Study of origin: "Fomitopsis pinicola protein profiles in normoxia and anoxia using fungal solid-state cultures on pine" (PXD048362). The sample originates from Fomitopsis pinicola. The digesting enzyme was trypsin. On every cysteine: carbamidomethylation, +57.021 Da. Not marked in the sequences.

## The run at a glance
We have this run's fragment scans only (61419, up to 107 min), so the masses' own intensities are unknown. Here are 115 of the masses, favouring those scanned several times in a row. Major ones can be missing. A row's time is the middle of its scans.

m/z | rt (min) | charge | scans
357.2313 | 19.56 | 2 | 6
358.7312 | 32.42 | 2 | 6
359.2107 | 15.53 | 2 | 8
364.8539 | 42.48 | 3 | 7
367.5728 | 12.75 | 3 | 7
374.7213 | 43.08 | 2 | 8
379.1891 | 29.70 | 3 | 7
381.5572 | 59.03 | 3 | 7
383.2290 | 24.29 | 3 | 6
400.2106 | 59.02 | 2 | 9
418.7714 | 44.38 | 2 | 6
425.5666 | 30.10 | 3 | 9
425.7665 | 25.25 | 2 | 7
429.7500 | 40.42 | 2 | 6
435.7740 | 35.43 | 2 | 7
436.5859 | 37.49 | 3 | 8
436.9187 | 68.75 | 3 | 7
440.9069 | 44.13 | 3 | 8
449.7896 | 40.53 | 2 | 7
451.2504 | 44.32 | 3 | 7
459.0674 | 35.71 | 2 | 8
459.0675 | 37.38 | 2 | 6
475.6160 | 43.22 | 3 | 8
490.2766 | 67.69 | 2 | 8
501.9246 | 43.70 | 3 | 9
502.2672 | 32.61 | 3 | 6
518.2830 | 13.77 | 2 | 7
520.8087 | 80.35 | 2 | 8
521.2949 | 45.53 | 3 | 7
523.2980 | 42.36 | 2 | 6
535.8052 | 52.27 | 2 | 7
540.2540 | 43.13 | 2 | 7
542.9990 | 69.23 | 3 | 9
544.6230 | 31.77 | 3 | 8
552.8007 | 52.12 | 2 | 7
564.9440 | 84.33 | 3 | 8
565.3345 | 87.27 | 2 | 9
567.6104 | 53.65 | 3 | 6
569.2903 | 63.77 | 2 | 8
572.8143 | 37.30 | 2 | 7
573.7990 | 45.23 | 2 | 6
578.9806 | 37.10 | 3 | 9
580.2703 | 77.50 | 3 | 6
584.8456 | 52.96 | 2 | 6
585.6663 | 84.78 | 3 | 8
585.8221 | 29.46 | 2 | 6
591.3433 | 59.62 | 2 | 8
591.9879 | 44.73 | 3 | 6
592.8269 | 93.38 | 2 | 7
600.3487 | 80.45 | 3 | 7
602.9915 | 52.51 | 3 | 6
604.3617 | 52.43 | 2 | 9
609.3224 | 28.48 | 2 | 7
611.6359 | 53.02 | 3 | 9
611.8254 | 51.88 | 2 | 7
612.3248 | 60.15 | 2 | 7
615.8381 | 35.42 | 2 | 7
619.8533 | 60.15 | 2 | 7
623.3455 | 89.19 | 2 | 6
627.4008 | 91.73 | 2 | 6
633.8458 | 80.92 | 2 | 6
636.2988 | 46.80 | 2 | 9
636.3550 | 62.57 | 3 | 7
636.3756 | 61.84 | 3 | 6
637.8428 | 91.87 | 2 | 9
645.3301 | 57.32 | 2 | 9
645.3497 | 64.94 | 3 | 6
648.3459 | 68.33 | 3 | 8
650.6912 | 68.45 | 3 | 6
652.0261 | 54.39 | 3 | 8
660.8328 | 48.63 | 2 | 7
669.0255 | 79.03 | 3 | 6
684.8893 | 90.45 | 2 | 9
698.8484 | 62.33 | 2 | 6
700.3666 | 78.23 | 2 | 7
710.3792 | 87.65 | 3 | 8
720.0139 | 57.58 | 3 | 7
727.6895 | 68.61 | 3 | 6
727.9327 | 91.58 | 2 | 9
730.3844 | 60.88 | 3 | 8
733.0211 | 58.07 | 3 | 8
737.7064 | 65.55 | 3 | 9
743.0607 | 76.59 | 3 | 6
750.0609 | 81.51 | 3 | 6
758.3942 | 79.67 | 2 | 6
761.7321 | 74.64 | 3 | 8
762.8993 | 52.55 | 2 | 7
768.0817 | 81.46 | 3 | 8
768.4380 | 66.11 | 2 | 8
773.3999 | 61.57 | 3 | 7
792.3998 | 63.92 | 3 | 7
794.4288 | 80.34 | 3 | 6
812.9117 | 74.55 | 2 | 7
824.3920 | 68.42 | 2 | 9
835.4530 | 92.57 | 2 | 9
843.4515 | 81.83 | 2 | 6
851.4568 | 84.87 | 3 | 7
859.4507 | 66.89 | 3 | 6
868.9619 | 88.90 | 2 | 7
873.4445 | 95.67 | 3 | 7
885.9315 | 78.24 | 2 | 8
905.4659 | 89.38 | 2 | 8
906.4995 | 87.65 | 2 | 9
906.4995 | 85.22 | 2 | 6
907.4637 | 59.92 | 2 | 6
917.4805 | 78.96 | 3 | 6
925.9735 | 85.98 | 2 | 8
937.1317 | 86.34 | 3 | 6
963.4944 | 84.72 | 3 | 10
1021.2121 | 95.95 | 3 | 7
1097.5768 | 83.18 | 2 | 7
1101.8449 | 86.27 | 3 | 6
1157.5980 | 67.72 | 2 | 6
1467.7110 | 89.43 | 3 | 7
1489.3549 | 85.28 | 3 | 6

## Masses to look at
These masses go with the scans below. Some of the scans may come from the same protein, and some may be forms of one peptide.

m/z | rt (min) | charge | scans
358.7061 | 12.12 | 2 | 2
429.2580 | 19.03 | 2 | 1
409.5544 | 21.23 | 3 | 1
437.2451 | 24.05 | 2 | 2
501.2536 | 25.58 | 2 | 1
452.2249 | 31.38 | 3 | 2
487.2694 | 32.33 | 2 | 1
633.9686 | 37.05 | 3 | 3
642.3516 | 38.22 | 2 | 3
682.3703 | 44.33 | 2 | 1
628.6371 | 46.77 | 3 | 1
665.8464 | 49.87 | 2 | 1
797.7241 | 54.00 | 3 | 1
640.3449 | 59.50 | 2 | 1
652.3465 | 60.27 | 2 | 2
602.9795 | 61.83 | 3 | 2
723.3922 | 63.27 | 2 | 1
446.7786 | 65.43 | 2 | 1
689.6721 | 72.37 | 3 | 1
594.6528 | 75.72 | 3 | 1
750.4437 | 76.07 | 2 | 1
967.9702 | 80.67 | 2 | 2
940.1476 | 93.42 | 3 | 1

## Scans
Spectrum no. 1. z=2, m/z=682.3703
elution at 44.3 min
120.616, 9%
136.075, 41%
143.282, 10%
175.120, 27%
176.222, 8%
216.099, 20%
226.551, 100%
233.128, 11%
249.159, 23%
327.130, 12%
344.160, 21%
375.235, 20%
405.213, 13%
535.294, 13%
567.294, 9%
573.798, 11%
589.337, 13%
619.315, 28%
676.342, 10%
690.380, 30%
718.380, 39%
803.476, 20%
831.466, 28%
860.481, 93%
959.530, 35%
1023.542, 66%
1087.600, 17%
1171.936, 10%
Call: YLQQLVSAQASR - 0.99
Protein: HLH-domain-containing protein (DAEQUDRAFT_738800, A0A165PNC7, Daedalea quercina)
Fragment ions:
120.616, 9% "n/a"
136.075, 41% "imm Y"
143.282, 10% "n/a"
175.120, 27% "y1"
176.222, 8% "n/a"
216.099, 20% "n/a"
226.551, 100% "n/a"
233.128, 11% "n/a"
249.159, 23% "a2"
327.130, 12% "n/a"
344.160, 21% "n/a"
375.235, 20% "n/a"
405.213, 13% "b3"
535.294, 13% "y10-H2O++"
567.294, 9% "n/a"
573.798, 11% "n/a"
589.337, 13% "n/a"
619.315, 28% "y6"
676.342, 10% "n/a"
690.380, 30% "n/a"
718.380, 39% "y7"
803.476, 20% "n/a"
831.466, 28% "y8"
860.481, 93% "n/a"
959.530, 35% "y9"
1023.542, 66% "n/a"
1087.600, 17% "y10"
1171.936, 10% "n/a"

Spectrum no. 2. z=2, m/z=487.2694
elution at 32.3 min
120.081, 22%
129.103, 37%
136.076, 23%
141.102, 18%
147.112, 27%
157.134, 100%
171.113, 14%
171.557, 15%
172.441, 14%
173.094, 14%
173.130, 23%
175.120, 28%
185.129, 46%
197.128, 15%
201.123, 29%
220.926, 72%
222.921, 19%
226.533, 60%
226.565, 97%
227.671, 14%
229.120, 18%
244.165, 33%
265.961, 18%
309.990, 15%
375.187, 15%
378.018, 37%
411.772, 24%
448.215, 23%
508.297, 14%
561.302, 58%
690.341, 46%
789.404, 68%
Call: AIVEIGSER - 0.90
Protein: REM-1 domain-containing protein (DAEQUDRAFT_768534, A0A165MKP5, Daedalea quercina)
Fragment ions:
120.081, 22% "n/a"
129.103, 37% "n/a"
136.076, 23% "n/a"
141.102, 18% "n/a"
147.112, 27% "n/a"
157.134, 100% "a2"
171.113, 14% "n/a"
171.557, 15% "n/a"
172.441, 14% "n/a"
173.094, 14% "n/a"
173.130, 23% "n/a"
175.120, 28% "y1"
185.129, 46% "b2"
197.128, 15% "n/a"
201.123, 29% "n/a"
220.926, 72% "n/a"
222.921, 19% "n/a"
226.533, 60% "n/a"
226.565, 97% "n/a"
227.671, 14% "n/a"
229.120, 18% "n/a"
244.165, 33% "n/a"
265.961, 18% "n/a"
309.990, 15% "n/a"
375.187, 15% "n/a"
378.018, 37% "n/a"
411.772, 24% "n/a"
448.215, 23% "y4"
508.297, 14% "n/a"
561.302, 58% "y5"
690.341, 46% "y6"
789.404, 68% "y7"

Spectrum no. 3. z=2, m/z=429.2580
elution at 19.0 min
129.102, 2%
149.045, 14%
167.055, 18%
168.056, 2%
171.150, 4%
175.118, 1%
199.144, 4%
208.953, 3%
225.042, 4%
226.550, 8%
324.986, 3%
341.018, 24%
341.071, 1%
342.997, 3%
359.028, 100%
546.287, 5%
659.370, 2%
Call: VVIPSSQK - 0.90
Protein: Survival protein SurE-like phosphatase/nucleotidase domain-containing protein (FOMPIDRAFT_1046173, S8EJ93, Fomitopsis schrenkii)
Fragment ions:
129.102, 2% "y1-H2O"
149.045, 14% "n/a"
167.055, 18% "n/a"
168.056, 2% "n/a"
171.150, 4% "a2"
175.118, 1% "n/a"
199.144, 4% "b2"
208.953, 3% "n/a"
225.042, 4% "n/a"
226.550, 8% "n/a"
324.986, 3% "n/a"
341.018, 24% "n/a"
341.071, 1% "n/a"
342.997, 3% "n/a"
359.028, 100% "n/a"
546.287, 5% "y5"
659.370, 2% "y6"

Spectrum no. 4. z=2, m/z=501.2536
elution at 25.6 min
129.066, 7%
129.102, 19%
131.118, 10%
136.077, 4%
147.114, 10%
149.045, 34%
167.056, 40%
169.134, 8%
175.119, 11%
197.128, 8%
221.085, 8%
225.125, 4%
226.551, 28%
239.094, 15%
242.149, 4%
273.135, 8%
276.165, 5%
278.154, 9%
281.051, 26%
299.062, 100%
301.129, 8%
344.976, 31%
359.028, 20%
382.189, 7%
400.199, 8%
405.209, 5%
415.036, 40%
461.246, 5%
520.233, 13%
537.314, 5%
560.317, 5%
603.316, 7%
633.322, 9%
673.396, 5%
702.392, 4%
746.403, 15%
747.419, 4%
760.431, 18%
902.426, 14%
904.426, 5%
Call: (+42.01)-SGPAASVGASR - 0.30; VAAASYYTR - 0.05
More than one peptide fits the precursor and some of the fragments.
Protein: Mitochondrial pyruvate carrier (FOMPIDRAFT_1112445, S8EIG4, Fomitopsis schrenkii), if the peptide is right
Fragment ions, taking the likeliest candidate:
129.066, 7% "n/a"
129.102, 19% "n/a"
131.118, 10% "n/a"
136.077, 4% "n/a"
147.114, 10% "n/a"
149.045, 34% "n/a"
167.056, 40% "n/a"
169.134, 8% "n/a"
175.119, 11% "y1"
197.128, 8% "n/a"
221.085, 8% "n/a"
225.125, 4% "n/a"
226.551, 28% "n/a"
239.094, 15% "n/a"
242.149, 4% "n/a"
273.135, 8% "n/a"
276.165, 5% "n/a"
278.154, 9% "n/a"
281.051, 26% "n/a"
299.062, 100% "n/a"
301.129, 8% "n/a"
344.976, 31% "n/a"
359.028, 20% "n/a"
382.189, 7% "n/a"
400.199, 8% "n/a"
405.209, 5% "n/a"
415.036, 40% "n/a"
461.246, 5% "n/a"
520.233, 13% "n/a"
537.314, 5% "n/a"
560.317, 5% "n/a"
603.316, 7% "n/a"
633.322, 9% "n/a"
673.396, 5% "n/a"
702.392, 4% "n/a"
746.403, 15% "n/a"
747.419, 4% "n/a"
760.431, 18% "n/a"
902.426, 14% "n/a"
904.426, 5% "n/a"

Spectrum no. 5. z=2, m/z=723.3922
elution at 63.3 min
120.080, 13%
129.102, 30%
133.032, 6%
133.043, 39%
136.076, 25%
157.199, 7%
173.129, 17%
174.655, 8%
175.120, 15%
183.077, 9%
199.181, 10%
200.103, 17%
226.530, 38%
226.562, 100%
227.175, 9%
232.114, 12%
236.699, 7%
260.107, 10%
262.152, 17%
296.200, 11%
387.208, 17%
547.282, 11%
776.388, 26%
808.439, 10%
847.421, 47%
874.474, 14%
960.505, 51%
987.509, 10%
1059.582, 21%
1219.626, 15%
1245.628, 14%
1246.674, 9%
Call: LLCVLASQTGLDR - 0.99
Protein: uracil phosphoribosyltransferase (FOMPIDRAFT_1029101, S8ECW1, Fomitopsis schrenkii)
Fragment ions:
120.080, 13% "n/a"
129.102, 30% "n/a"
133.032, 6% "n/a"
133.043, 39% "imm C(cam)"
136.076, 25% "n/a"
157.199, 7% "n/a"
173.129, 17% "n/a"
174.655, 8% "n/a"
175.120, 15% "y1"
183.077, 9% "n/a"
199.181, 10% "a2"
200.103, 17% "n/a"
226.530, 38% "n/a"
226.562, 100% "n/a"
227.175, 9% "b2"
232.114, 12% "n/a"
236.699, 7% "n/a"
260.107, 10% "n/a"
262.152, 17% "n/a"
296.200, 11% "n/a"
387.208, 17% "b3"
547.282, 11% "n/a"
776.388, 26% "y7"
808.439, 10% "n/a"
847.421, 47% "y8"
874.474, 14% "n/a"
960.505, 51% "y9"
987.509, 10% "n/a"
1059.582, 21% "y10"
1219.626, 15% "y11"
1245.628, 14% "n/a"
1246.674, 9% "n/a"

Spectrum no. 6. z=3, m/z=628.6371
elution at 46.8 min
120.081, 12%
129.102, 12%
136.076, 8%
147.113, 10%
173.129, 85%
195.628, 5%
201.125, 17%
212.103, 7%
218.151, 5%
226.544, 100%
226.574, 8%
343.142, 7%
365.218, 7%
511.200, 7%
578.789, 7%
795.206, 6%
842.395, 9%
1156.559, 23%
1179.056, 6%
Call: SLGGPMNAPHEEAVEFAK - 0.90
Protein: RRM domain-containing protein (FOMPIDRAFT_91510, S8F9I7, Fomitopsis schrenkii)
Fragment ions:
120.081, 12% "imm F"
129.102, 12% "y1-H2O"
136.076, 8% "n/a"
147.113, 10% "y1"
173.129, 85% "a2"
195.628, 5% "n/a"
201.125, 17% "b2"
212.103, 7% "int(GGP)"
218.151, 5% "y2"
226.544, 100% "n/a"
226.574, 8% "n/a"
343.142, 7% "int(PMN)"
365.218, 7% "y3"
511.200, 7% "n/a"
578.789, 7% "y10++"
795.206, 6% "n/a"
842.395, 9% "y16++"
1156.559, 23% "y10"
1179.056, 6% "n/a"

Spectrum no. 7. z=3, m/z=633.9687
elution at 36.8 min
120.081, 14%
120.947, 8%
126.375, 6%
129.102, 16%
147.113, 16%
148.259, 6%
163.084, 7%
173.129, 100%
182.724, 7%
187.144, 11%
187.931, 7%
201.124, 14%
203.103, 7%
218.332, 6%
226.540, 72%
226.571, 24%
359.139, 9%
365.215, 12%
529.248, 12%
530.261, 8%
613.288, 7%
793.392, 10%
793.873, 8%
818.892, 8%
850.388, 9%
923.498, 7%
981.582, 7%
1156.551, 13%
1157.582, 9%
Relative to scan 6, the neutral mass is about 15.99 Da heavier. The peaks in common include that scan's b2, y1, y3 and y10. Shifted by that mass, divided by the ion's charge: that scan's y16++ to 850.39.
Call: SLGGPM(+15.99)NAPHEEAVEFAK - 0.90
Protein: RRM domain-containing protein (FOMPIDRAFT_91510, S8F9I7, Fomitopsis schrenkii)
Fragment ions:
120.081, 14% "imm F"
120.947, 8% "n/a"
126.375, 6% "n/a"
129.102, 16% "y1-H2O"
147.113, 16% "y1"
148.259, 6% "n/a"
163.084, 7% "n/a"
173.129, 100% "a2"
182.724, 7% "n/a"
187.144, 11% "n/a"
187.931, 7% "n/a"
201.124, 14% "b2"
203.103, 7% "n/a"
218.332, 6% "n/a"
226.540, 72% "n/a"
226.571, 24% "n/a"
359.139, 9% "int(PM(+15.99)N)"
365.215, 12% "y3"
529.248, 12% "n/a"
530.261, 8% "y9++"
613.288, 7% "n/a"
793.392, 10% "n/a"
793.873, 8% "n/a"
818.892, 8% "n/a"
850.388, 9% "y16++"
923.498, 7% "n/a"
981.582, 7% "n/a"
1156.551, 13% "y10"
1157.582, 9% "n/a"

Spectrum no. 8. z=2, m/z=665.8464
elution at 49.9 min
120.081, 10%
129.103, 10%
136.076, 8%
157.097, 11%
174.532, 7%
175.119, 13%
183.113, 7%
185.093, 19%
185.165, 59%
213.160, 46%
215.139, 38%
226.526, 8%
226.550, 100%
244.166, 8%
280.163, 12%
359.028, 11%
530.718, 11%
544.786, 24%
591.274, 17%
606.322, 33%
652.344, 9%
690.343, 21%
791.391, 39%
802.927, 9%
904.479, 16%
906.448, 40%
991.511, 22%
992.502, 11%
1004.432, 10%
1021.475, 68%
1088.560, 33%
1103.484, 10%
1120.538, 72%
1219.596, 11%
Call: EIPSLTVESEAR - 0.99
Protein: ornithine carbamoyltransferase (FOMPIDRAFT_1024036, S8E9E7, Fomitopsis schrenkii)
Fragment ions:
120.081, 10% "n/a"
129.103, 10% "n/a"
136.076, 8% "n/a"
157.097, 11% "n/a"
174.532, 7% "n/a"
175.119, 13% "y1"
183.113, 7% "n/a"
185.093, 19% "n/a"
185.165, 59% "n/a"
213.160, 46% "n/a"
215.139, 38% "a2"
226.526, 8% "n/a"
226.550, 100% "n/a"
244.166, 8% "n/a"
280.163, 12% "n/a"
359.028, 11% "n/a"
530.718, 11% "n/a"
544.786, 24% "y10++"
591.274, 17% "y5"
606.322, 33% "n/a"
652.344, 9% "n/a"
690.343, 21% "y6"
791.391, 39% "y7"
802.927, 9% "n/a"
904.479, 16% "y8"
906.448, 40% "n/a"
991.511, 22% "y9"
992.502, 11% "n/a"
1004.432, 10% "n/a"
1021.475, 68% "n/a"
1088.560, 33% "y10"
1103.484, 10% "n/a"
1120.538, 72% "n/a"
1219.596, 11% "n/a"

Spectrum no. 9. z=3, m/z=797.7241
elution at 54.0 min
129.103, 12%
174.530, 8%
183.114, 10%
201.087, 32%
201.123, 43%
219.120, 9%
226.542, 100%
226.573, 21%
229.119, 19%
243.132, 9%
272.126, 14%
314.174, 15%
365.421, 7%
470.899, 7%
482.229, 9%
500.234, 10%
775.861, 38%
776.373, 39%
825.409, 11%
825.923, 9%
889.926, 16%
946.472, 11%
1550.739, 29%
Call: EVAEAIEVPTGEKDENGTVFEK - 0.60
Protein: Major facilitator superfamily (MFS) profile domain-containing protein (FOMPIDRAFT_1129566, S8F5F9, Fomitopsis schrenkii), if the peptide is right
Fragment ions:
129.103, 12% "y1-H2O"
174.530, 8% "n/a"
183.114, 10% "n/a"
201.087, 32% "n/a"
201.123, 43% "a2"
219.120, 9% "n/a"
226.542, 100% "n/a"
226.573, 21% "n/a"
229.119, 19% "b2"
243.132, 9% "n/a"
272.126, 14% "int(AEA)"
314.174, 15% "int(EAI)"
365.421, 7% "n/a"
470.899, 7% "n/a"
482.229, 9% "b5-H2O"
500.234, 10% "b5"
775.861, 38% "n/a"
776.373, 39% "n/a"
825.409, 11% "y15++"
825.923, 9% "n/a"
889.926, 16% "y16++"
946.472, 11% "y17++"
1550.739, 29% "y14"

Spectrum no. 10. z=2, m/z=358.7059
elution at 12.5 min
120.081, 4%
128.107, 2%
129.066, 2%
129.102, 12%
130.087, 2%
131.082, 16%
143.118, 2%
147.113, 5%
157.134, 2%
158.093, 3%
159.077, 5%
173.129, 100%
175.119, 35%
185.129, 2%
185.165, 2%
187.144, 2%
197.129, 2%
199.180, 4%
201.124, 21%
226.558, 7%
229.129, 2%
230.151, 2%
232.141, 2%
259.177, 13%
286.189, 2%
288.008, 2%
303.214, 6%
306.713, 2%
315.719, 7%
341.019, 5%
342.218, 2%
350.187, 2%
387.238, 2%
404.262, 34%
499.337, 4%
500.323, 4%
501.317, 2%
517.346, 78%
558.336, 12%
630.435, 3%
Call: SAGNIVR - 0.90
Protein: RRM domain-containing protein (FOMPIDRAFT_91510, S8F9I7, Fomitopsis schrenkii)
Fragment ions:
120.081, 4% "n/a"
128.107, 2% "n/a"
129.066, 2% "n/a"
129.102, 12% "n/a"
130.087, 2% "n/a"
131.082, 16% "a2"
143.118, 2% "n/a"
147.113, 5% "n/a"
157.134, 2% "n/a"
158.093, 3% "y1-NH3"
159.077, 5% "b2"
173.129, 100% "n/a"
175.119, 35% "y1"
185.129, 2% "n/a"
185.165, 2% "n/a"
187.144, 2% "n/a"
197.129, 2% "n/a"
199.180, 4% "n/a"
201.124, 21% "n/a"
226.558, 7% "n/a"
229.129, 2% "n/a"
230.151, 2% "n/a"
232.141, 2% "n/a"
259.177, 13% "n/a"
286.189, 2% "n/a"
288.008, 2% "n/a"
303.214, 6% "n/a"
306.713, 2% "n/a"
315.719, 7% "n/a"
341.019, 5% "n/a"
342.218, 2% "n/a"
350.187, 2% "precursor-NH3++"
387.238, 2% "n/a"
404.262, 34% "n/a"
499.337, 4% "n/a"
500.323, 4% "n/a"
501.317, 2% "y4"
517.346, 78% "n/a"
558.336, 12% "y5"
630.435, 3% "n/a"

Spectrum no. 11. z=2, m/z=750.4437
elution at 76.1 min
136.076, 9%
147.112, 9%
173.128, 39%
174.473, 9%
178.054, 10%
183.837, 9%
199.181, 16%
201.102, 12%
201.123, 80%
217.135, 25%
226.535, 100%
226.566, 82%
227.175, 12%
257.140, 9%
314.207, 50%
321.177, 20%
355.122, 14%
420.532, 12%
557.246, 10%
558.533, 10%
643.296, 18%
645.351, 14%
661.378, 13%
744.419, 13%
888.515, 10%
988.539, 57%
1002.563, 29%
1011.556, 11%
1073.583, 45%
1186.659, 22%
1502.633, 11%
Call: SIILANNINLLSSK - 0.99
Protein: DNA replication licensing factor MCM3 (DAEQUDRAFT_814183, A0A165MEF6, Daedalea quercina)
Fragment ions:
136.076, 9% "n/a"
147.112, 9% "y1"
173.128, 39% "a2"
174.473, 9% "n/a"
178.054, 10% "n/a"
183.837, 9% "n/a"
199.181, 16% "int(II-CO)"
201.102, 12% "n/a"
201.123, 80% "b2"
217.135, 25% "n/a"
226.535, 100% "n/a"
226.566, 82% "n/a"
227.175, 12% "int(II)"
257.140, 9% "n/a"
314.207, 50% "b3"
321.177, 20% "y3"
355.122, 14% "n/a"
420.532, 12% "n/a"
557.246, 10% "n/a"
558.533, 10% "n/a"
643.296, 18% "n/a"
645.351, 14% "n/a"
661.378, 13% "y6"
744.419, 13% "n/a"
888.515, 10% "y8"
988.539, 57% "n/a"
1002.563, 29% "y9"
1011.556, 11% "n/a"
1073.583, 45% "y10"
1186.659, 22% "y11"
1502.633, 11% "n/a"

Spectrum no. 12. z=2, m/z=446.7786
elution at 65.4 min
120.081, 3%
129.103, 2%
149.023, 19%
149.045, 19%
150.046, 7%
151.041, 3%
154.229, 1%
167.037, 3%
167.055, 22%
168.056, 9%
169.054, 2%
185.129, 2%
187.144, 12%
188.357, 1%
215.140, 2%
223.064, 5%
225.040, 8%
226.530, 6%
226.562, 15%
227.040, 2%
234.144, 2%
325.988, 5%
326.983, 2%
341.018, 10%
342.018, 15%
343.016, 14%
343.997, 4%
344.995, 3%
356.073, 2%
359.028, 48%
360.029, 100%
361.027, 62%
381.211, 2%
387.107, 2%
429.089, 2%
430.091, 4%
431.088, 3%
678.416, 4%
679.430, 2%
Call: TIALLFSK - 0.90
Protein: ornithine carbamoyltransferase (FOMPIDRAFT_1024036, S8E9E7, Fomitopsis schrenkii)
Fragment ions:
120.081, 3% "imm F"
129.103, 2% "y1-H2O"
149.023, 19% "n/a"
149.045, 19% "n/a"
150.046, 7% "n/a"
151.041, 3% "n/a"
154.229, 1% "n/a"
167.037, 3% "n/a"
167.055, 22% "n/a"
168.056, 9% "n/a"
169.054, 2% "n/a"
185.129, 2% "n/a"
187.144, 12% "a2"
188.357, 1% "n/a"
215.140, 2% "b2"
223.064, 5% "n/a"
225.040, 8% "n/a"
226.530, 6% "n/a"
226.562, 15% "n/a"
227.040, 2% "n/a"
234.144, 2% "y2"
325.988, 5% "n/a"
326.983, 2% "n/a"
341.018, 10% "n/a"
342.018, 15% "n/a"
343.016, 14% "n/a"
343.997, 4% "n/a"
344.995, 3% "n/a"
356.073, 2% "n/a"
359.028, 48% "n/a"
360.029, 100% "n/a"
361.027, 62% "n/a"
381.211, 2% "y3"
387.107, 2% "n/a"
429.089, 2% "n/a"
430.091, 4% "n/a"
431.088, 3% "n/a"
678.416, 4% "y6"
679.430, 2% "n/a"

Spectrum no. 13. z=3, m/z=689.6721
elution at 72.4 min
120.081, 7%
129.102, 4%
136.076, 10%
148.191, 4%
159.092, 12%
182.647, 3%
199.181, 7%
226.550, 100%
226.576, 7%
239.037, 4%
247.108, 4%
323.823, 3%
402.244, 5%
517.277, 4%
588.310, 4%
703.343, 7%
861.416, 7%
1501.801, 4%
Call: IIQHLWDNWGTDADGGLR - 0.90
Protein: Survival protein SurE-like phosphatase/nucleotidase domain-containing protein (FOMPIDRAFT_1046173, S8EJ93, Fomitopsis schrenkii)
Fragment ions:
120.081, 7% "n/a"
129.102, 4% "n/a"
136.076, 10% "n/a"
148.191, 4% "n/a"
159.092, 12% "imm W"
182.647, 3% "n/a"
199.181, 7% "a2"
226.550, 100% "n/a"
226.576, 7% "n/a"
239.037, 4% "n/a"
247.108, 4% "n/a"
323.823, 3% "n/a"
402.244, 5% "y4"
517.277, 4% "y5"
588.310, 4% "y6"
703.343, 7% "y7"
861.416, 7% "y9"
1501.801, 4% "n/a"

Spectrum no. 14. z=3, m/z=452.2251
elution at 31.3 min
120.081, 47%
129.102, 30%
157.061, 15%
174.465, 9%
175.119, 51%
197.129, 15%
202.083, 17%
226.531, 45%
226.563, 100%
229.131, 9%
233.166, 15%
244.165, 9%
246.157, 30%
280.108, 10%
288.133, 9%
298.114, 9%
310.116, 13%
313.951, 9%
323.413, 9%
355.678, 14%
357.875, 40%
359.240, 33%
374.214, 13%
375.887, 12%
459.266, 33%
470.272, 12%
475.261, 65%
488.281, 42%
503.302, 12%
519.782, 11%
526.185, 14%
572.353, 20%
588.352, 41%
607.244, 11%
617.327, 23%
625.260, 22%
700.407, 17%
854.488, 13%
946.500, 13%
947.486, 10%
Call: VGDHSEIEELAR - 0.99
Protein: ornithine carbamoyltransferase (FOMPIDRAFT_1024036, S8E9E7, Fomitopsis schrenkii)
Fragment ions:
120.081, 47% "n/a"
129.102, 30% "a2"
157.061, 15% "n/a"
174.465, 9% "n/a"
175.119, 51% "y1"
197.129, 15% "n/a"
202.083, 17% "n/a"
226.531, 45% "n/a"
226.563, 100% "n/a"
229.131, 9% "y2-NH3"
233.166, 15% "n/a"
244.165, 9% "n/a"
246.157, 30% "y2"
280.108, 10% "n/a"
288.133, 9% "n/a"
298.114, 9% "n/a"
310.116, 13% "int(GDH)"
313.951, 9% "n/a"
323.413, 9% "n/a"
355.678, 14% "n/a"
357.875, 40% "n/a"
359.240, 33% "y3"
374.214, 13% "n/a"
375.887, 12% "n/a"
459.266, 33% "n/a"
470.272, 12% "y4-H2O"
475.261, 65% "n/a"
488.281, 42% "y4"
503.302, 12% "n/a"
519.782, 11% "n/a"
526.185, 14% "n/a"
572.353, 20% "n/a"
588.352, 41% "n/a"
607.244, 11% "b6-H2O"
617.327, 23% "y5"
625.260, 22% "b6"
700.407, 17% "n/a"
854.488, 13% "n/a"
946.500, 13% "n/a"
947.486, 10% "n/a"
Further peaks fit a co-eluting peptide: FIKNPGGALGQVR, 3+, precursor 452.93. Ions: y4 (459.27); b4 (503.30); y5 (572.35); y7 (700.41); y9 (854.49)

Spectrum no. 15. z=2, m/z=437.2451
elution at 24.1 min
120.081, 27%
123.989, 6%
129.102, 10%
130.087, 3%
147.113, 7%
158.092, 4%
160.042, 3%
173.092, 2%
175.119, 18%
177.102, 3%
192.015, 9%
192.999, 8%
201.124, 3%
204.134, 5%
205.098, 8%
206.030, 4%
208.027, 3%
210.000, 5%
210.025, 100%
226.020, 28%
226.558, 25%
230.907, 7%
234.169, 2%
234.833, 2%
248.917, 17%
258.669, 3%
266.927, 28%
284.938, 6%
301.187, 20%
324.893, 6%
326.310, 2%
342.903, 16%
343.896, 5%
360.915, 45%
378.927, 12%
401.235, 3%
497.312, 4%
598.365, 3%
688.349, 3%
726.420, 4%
Call: FGATPVPGK - 0.99
Protein: RRM domain-containing protein (FOMPIDRAFT_91510, S8F9I7, Fomitopsis schrenkii)
Fragment ions:
120.081, 27% "imm F"
123.989, 6% "n/a"
129.102, 10% "y1-H2O"
130.087, 3% "y1-NH3"
147.113, 7% "y1"
158.092, 4% "n/a"
160.042, 3% "n/a"
173.092, 2% "n/a"
175.119, 18% "n/a"
177.102, 3% "a2"
192.015, 9% "n/a"
192.999, 8% "n/a"
201.124, 3% "n/a"
204.134, 5% "y2"
205.098, 8% "b2"
206.030, 4% "n/a"
208.027, 3% "n/a"
210.000, 5% "n/a"
210.025, 100% "n/a"
226.020, 28% "n/a"
226.558, 25% "n/a"
230.907, 7% "n/a"
234.169, 2% "n/a"
234.833, 2% "n/a"
248.917, 17% "n/a"
258.669, 3% "n/a"
266.927, 28% "n/a"
284.938, 6% "n/a"
301.187, 20% "y3"
324.893, 6% "n/a"
326.310, 2% "n/a"
342.903, 16% "n/a"
343.896, 5% "n/a"
360.915, 45% "n/a"
378.927, 12% "n/a"
401.235, 3% "n/a"
497.312, 4% "y5"
598.365, 3% "y6"
688.349, 3% "n/a"
726.420, 4% "y8"

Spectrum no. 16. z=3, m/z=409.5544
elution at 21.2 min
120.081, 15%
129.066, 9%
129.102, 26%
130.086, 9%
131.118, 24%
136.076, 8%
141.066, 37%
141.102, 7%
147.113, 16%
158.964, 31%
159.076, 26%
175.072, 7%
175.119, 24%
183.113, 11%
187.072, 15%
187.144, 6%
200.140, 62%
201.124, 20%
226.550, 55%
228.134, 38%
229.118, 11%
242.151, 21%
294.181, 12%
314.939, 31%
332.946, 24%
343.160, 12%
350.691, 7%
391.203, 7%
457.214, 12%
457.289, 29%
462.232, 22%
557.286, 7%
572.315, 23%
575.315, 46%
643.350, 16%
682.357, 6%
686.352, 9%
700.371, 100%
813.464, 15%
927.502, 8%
Call: ADINIGADGRPK - 0.99
Protein: RRM domain-containing protein (FOMPIDRAFT_91510, S8F9I7, Fomitopsis schrenkii)
Fragment ions:
120.081, 15% "n/a"
129.066, 9% "n/a"
129.102, 26% "y1-H2O"
130.086, 9% "y1-NH3"
131.118, 24% "n/a"
136.076, 8% "n/a"
141.066, 37% "n/a"
141.102, 7% "n/a"
147.113, 16% "y1"
158.964, 31% "n/a"
159.076, 26% "a2"
175.072, 7% "n/a"
175.119, 24% "n/a"
183.113, 11% "n/a"
187.072, 15% "b2"
187.144, 6% "n/a"
200.140, 62% "n/a"
201.124, 20% "n/a"
226.550, 55% "n/a"
228.134, 38% "n/a"
229.118, 11% "n/a"
242.151, 21% "int(IGA)"
294.181, 12% "n/a"
314.939, 31% "n/a"
332.946, 24% "n/a"
343.160, 12% "int(DIN)"
350.691, 7% "y7++"
391.203, 7% "n/a"
457.214, 12% "n/a"
457.289, 29% "y4"
462.232, 22% "n/a"
557.286, 7% "n/a"
572.315, 23% "y5"
575.315, 46% "n/a"
643.350, 16% "y6"
682.357, 6% "y7-H2O"
686.352, 9% "n/a"
700.371, 100% "y7"
813.464, 15% "y8"
927.502, 8% "y9"

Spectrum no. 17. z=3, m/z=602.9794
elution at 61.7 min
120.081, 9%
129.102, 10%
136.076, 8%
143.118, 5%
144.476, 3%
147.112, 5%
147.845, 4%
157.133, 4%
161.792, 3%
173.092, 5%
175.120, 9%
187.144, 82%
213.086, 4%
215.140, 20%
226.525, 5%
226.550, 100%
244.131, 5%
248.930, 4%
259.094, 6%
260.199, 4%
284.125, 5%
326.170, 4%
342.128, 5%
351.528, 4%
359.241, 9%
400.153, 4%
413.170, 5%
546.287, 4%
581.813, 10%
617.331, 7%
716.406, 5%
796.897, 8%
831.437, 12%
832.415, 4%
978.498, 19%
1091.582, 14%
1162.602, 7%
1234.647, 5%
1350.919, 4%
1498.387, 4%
Call: TLEETAALFDNKDLAR - 0.99
Protein: Major facilitator superfamily (MFS) profile domain-containing protein (FOMPIDRAFT_1129566, S8F5F9, Fomitopsis schrenkii)
Fragment ions:
120.081, 9% "imm F"
129.102, 10% "n/a"
136.076, 8% "n/a"
143.118, 5% "n/a"
144.476, 3% "n/a"
147.112, 5% "n/a"
147.845, 4% "n/a"
157.133, 4% "n/a"
161.792, 3% "n/a"
173.092, 5% "int(TA)"
175.120, 9% "y1"
187.144, 82% "a2"
213.086, 4% "n/a"
215.140, 20% "b2"
226.525, 5% "n/a"
226.550, 100% "n/a"
244.131, 5% "int(KD)"
248.930, 4% "n/a"
259.094, 6% "int(EE)"
260.199, 4% "n/a"
284.125, 5% "n/a"
326.170, 4% "b3-H2O"
342.128, 5% "n/a"
351.528, 4% "n/a"
359.241, 9% "y3"
400.153, 4% "n/a"
413.170, 5% "n/a"
546.287, 4% "y9++"
581.813, 10% "y10++"
617.331, 7% "y11++"
716.406, 5% "y6"
796.897, 8% "y14++"
831.437, 12% "y7"
832.415, 4% "n/a"
978.498, 19% "y8"
1091.582, 14% "y9"
1162.602, 7% "y10"
1234.647, 5% "n/a"
1350.919, 4% "n/a"
1498.387, 4% "n/a"

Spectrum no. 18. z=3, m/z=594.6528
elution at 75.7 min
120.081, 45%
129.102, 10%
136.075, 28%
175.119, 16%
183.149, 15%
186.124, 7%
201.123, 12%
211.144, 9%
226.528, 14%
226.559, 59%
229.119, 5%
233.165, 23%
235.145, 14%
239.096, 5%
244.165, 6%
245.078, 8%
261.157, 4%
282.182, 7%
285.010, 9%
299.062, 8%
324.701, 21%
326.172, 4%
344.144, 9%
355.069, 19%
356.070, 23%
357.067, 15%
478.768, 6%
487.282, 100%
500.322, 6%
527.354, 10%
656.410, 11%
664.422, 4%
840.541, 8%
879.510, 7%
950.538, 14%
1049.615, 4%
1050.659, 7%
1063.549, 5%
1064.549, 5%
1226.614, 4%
Call: FLDLDEVASQHPLGLK - 0.90
Protein: Rhodanese domain-containing protein (FOMPIDRAFT_1114298, S8EG88, Fomitopsis schrenkii)
Fragment ions:
120.081, 45% "imm F"
129.102, 10% "y1-H2O"
136.075, 28% "n/a"
175.119, 16% "n/a"
183.149, 15% "n/a"
186.124, 7% "n/a"
201.123, 12% "n/a"
211.144, 9% "n/a"
226.528, 14% "n/a"
226.559, 59% "n/a"
229.119, 5% "n/a"
233.165, 23% "a2"
235.145, 14% "n/a"
239.096, 5% "n/a"
244.165, 6% "n/a"
245.078, 8% "n/a"
261.157, 4% "b2"
282.182, 7% "n/a"
285.010, 9% "n/a"
299.062, 8% "n/a"
324.701, 21% "n/a"
326.172, 4% "n/a"
344.144, 9% "n/a"
355.069, 19% "n/a"
356.070, 23% "n/a"
357.067, 15% "n/a"
478.768, 6% "n/a"
487.282, 100% "n/a"
500.322, 6% "n/a"
527.354, 10% "y5"
656.410, 11% "n/a"
664.422, 4% "y6"
840.541, 8% "n/a"
879.510, 7% "y8"
950.538, 14% "y9"
1049.615, 4% "y10"
1050.659, 7% "n/a"
1063.549, 5% "n/a"
1064.549, 5% "n/a"
1226.614, 4% "n/a"

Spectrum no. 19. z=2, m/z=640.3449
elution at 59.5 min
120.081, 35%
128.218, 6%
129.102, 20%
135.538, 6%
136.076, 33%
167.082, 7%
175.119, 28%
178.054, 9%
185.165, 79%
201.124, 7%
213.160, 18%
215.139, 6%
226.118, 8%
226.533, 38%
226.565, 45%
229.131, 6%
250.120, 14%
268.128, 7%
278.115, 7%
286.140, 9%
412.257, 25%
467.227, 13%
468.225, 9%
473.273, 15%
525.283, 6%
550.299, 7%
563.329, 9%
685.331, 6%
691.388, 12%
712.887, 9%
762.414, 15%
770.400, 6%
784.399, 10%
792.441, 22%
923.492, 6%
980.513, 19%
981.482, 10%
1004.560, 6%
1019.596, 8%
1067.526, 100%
Call: VISGMTQGIFAR - 0.99
Protein: ornithine carbamoyltransferase (FOMPIDRAFT_1024036, S8E9E7, Fomitopsis schrenkii)
Fragment ions:
120.081, 35% "imm F"
128.218, 6% "n/a"
129.102, 20% "n/a"
135.538, 6% "n/a"
136.076, 33% "n/a"
167.082, 7% "n/a"
175.119, 28% "y1"
178.054, 9% "n/a"
185.165, 79% "a2"
201.124, 7% "int(IS)"
213.160, 18% "b2"
215.139, 6% "n/a"
226.118, 8% "n/a"
226.533, 38% "n/a"
226.565, 45% "n/a"
229.131, 6% "y2-NH3"
250.120, 14% "n/a"
268.128, 7% "n/a"
278.115, 7% "n/a"
286.140, 9% "n/a"
412.257, 25% "n/a"
467.227, 13% "n/a"
468.225, 9% "n/a"
473.273, 15% "n/a"
525.283, 6% "n/a"
550.299, 7% "n/a"
563.329, 9% "y5"
685.331, 6% "n/a"
691.388, 12% "y6"
712.887, 9% "n/a"
762.414, 15% "n/a"
770.400, 6% "n/a"
784.399, 10% "n/a"
792.441, 22% "y7"
923.492, 6% "y8"
980.513, 19% "y9"
981.482, 10% "n/a"
1004.560, 6% "n/a"
1019.596, 8% "n/a"
1067.526, 100% "y10"

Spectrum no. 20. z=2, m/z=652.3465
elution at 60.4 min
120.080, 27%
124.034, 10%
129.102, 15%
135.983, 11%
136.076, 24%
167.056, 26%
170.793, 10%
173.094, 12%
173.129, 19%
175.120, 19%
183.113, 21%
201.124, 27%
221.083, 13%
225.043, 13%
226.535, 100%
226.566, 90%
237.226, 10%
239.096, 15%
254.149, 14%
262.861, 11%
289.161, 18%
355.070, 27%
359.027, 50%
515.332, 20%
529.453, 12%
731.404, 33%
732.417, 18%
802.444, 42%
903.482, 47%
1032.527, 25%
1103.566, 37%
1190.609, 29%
Call: ISAETATDLLGGR - 0.99
Protein: ornithine carbamoyltransferase (FOMPIDRAFT_1024036, S8E9E7, Fomitopsis schrenkii)
Fragment ions:
120.080, 27% "n/a"
124.034, 10% "n/a"
129.102, 15% "n/a"
135.983, 11% "n/a"
136.076, 24% "n/a"
167.056, 26% "n/a"
170.793, 10% "n/a"
173.094, 12% "int(TA)"
173.129, 19% "a2"
175.120, 19% "y1"
183.113, 21% "b2-H2O"
201.124, 27% "b2"
221.083, 13% "n/a"
225.043, 13% "n/a"
226.535, 100% "n/a"
226.566, 90% "n/a"
237.226, 10% "n/a"
239.096, 15% "n/a"
254.149, 14% "b3-H2O"
262.861, 11% "n/a"
289.161, 18% "y3"
355.070, 27% "n/a"
359.027, 50% "n/a"
515.332, 20% "y5"
529.453, 12% "n/a"
731.404, 33% "y7"
732.417, 18% "n/a"
802.444, 42% "y8"
903.482, 47% "y9"
1032.527, 25% "y10"
1103.566, 37% "y11"
1190.609, 29% "y12"

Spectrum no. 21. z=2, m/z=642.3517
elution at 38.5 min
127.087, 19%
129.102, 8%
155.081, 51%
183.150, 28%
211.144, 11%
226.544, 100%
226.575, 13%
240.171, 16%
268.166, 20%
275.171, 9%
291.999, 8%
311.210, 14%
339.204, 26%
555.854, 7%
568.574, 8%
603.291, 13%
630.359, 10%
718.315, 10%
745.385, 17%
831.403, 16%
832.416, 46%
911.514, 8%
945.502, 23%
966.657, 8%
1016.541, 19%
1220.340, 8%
Call: not identified

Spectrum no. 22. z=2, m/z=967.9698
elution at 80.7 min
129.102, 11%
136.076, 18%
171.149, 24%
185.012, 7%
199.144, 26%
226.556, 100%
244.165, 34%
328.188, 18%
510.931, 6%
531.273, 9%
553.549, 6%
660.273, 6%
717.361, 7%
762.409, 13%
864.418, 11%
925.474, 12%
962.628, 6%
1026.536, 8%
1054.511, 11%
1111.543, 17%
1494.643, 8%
Call: VVELGCDQGIFWTADPK - 0.90
Protein: ornithine carbamoyltransferase (FOMPIDRAFT_1024036, S8E9E7, Fomitopsis schrenkii)
Fragment ions:
129.102, 11% "y1-H2O"
136.076, 18% "n/a"
171.149, 24% "a2"
185.012, 7% "n/a"
199.144, 26% "b2"
226.556, 100% "n/a"
244.165, 34% "y2"
328.188, 18% "b3"
510.931, 6% "n/a"
531.273, 9% "y5"
553.549, 6% "n/a"
660.273, 6% "n/a"
717.361, 7% "y6"
762.409, 13% "n/a"
864.418, 11% "y7"
925.474, 12% "n/a"
962.628, 6% "n/a"
1026.536, 8% "n/a"
1054.511, 11% "n/a"
1111.543, 17% "n/a"
1494.643, 8% "y13"

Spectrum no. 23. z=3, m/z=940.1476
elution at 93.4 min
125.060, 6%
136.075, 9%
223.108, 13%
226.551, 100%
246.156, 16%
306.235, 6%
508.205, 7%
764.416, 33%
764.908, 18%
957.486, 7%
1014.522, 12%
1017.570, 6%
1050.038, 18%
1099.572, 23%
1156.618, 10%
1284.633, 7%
Call: SYEQIVANSALDPSRDSLADIVLDAR - 0.90
Protein: Rhodanese domain-containing protein (FOMPIDRAFT_1114298, S8EG88, Fomitopsis schrenkii)
Fragment ions:
125.060, 6% "n/a"
136.075, 9% "imm Y"
223.108, 13% "a2"
226.551, 100% "n/a"
246.156, 16% "y2"
306.235, 6% "n/a"
508.205, 7% "b4"
764.416, 33% "y14++"
764.908, 18% "n/a"
957.486, 7% "n/a"
1014.522, 12% "y19++"
1017.570, 6% "n/a"
1050.038, 18% "y20++"
1099.572, 23% "y21++"
1156.618, 10% "n/a"
1284.633, 7% "n/a"

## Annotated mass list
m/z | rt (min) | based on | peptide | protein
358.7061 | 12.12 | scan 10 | SAGNIVR | RRM domain-containing protein (S8F9I7)
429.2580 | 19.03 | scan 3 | VVIPSSQK | Survival protein SurE-like phosphatase/nucleotidase domain-containing protein (S8EJ93)
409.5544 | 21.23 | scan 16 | ADINIGADGRPK | RRM domain-containing protein (S8F9I7)
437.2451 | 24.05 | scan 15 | FGATPVPGK | RRM domain-containing protein (S8F9I7)
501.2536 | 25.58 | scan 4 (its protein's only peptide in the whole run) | (+42.01)-SGPAASVGASR (only a guess) | Mitochondrial pyruvate carrier (S8EIG4), if the peptide is right (rests on one peptide)
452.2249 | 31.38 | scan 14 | VGDHSEIEELAR | ornithine carbamoyltransferase (S8E9E7)
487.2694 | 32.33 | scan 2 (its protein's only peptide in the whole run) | AIVEIGSER | REM-1 domain-containing protein (A0A165MKP5) (rests on one peptide)
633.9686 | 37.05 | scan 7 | SLGGPM(+15.99)NAPHEEAVEFAK | RRM domain-containing protein (S8F9I7)
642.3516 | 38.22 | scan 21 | unlabelled | -
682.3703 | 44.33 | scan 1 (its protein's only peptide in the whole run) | YLQQLVSAQASR | HLH-domain-containing protein (A0A165PNC7) (rests on one peptide)
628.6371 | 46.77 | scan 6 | SLGGPMNAPHEEAVEFAK | RRM domain-containing protein (S8F9I7)
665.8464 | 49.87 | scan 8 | EIPSLTVESEAR | ornithine carbamoyltransferase (S8E9E7)
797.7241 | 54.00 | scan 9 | EVAEAIEVPTGEKDENGTVFEK (uncertain) | Major facilitator superfamily (MFS) profile domain-containing protein (S8F5F9), if the peptide is right
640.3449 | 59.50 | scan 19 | VISGMTQGIFAR | ornithine carbamoyltransferase (S8E9E7)
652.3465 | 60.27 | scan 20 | ISAETATDLLGGR | ornithine carbamoyltransferase (S8E9E7)
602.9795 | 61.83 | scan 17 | TLEETAALFDNKDLAR | Major facilitator superfamily (MFS) profile domain-containing protein (S8F5F9)
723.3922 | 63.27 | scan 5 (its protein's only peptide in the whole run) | LLCVLASQTGLDR | uracil phosphoribosyltransferase (S8ECW1) (rests on one peptide)
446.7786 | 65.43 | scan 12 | TIALLFSK | ornithine carbamoyltransferase (S8E9E7)
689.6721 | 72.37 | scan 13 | IIQHLWDNWGTDADGGLR | Survival protein SurE-like phosphatase/nucleotidase domain-containing protein (S8EJ93)
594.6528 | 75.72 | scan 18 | FLDLDEVASQHPLGLK | Rhodanese domain-containing protein (S8EG88)
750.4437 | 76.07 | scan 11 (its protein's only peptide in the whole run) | SIILANNINLLSSK | DNA replication licensing factor MCM3 (A0A165MEF6) (rests on one peptide)
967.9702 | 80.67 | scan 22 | VVELGCDQGIFWTADPK | ornithine carbamoyltransferase (S8E9E7)
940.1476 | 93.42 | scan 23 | SYEQIVANSALDPSRDSLADIVLDAR | Rhodanese domain-containing protein (S8EG88)

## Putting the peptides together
- Scans 3 and 13: 2 peptides of Survival protein SurE-like phosphatase/nucleotidase domain-containing protein (FOMPIDRAFT_1046173, S8EJ93, Fomitopsis schrenkii). These scans cover residues 50-57 and 188-205 of its 354 residues.
- Scans 6, 7, 10, 15 and 16: 4 peptides of RRM domain-containing protein (FOMPIDRAFT_91510, S8F9I7, Fomitopsis schrenkii). These scans cover residues 102-119, 207-215 and 270-288 of its 507 residues.
- Scans 8, 12, 14, 19, 20 and 22: 6 peptides of ornithine carbamoyltransferase (FOMPIDRAFT_1024036, S8E9E7, Fomitopsis schrenkii). These scans cover residues 62-69, 76-88, 111-134, 162-173 and 224-240 of its 382 residues.
- Scans 18 and 23: 2 peptides of Rhodanese domain-containing protein (FOMPIDRAFT_1114298, S8EG88, Fomitopsis schrenkii). These scans cover residues 80-95 and 187-212 of its 381 residues.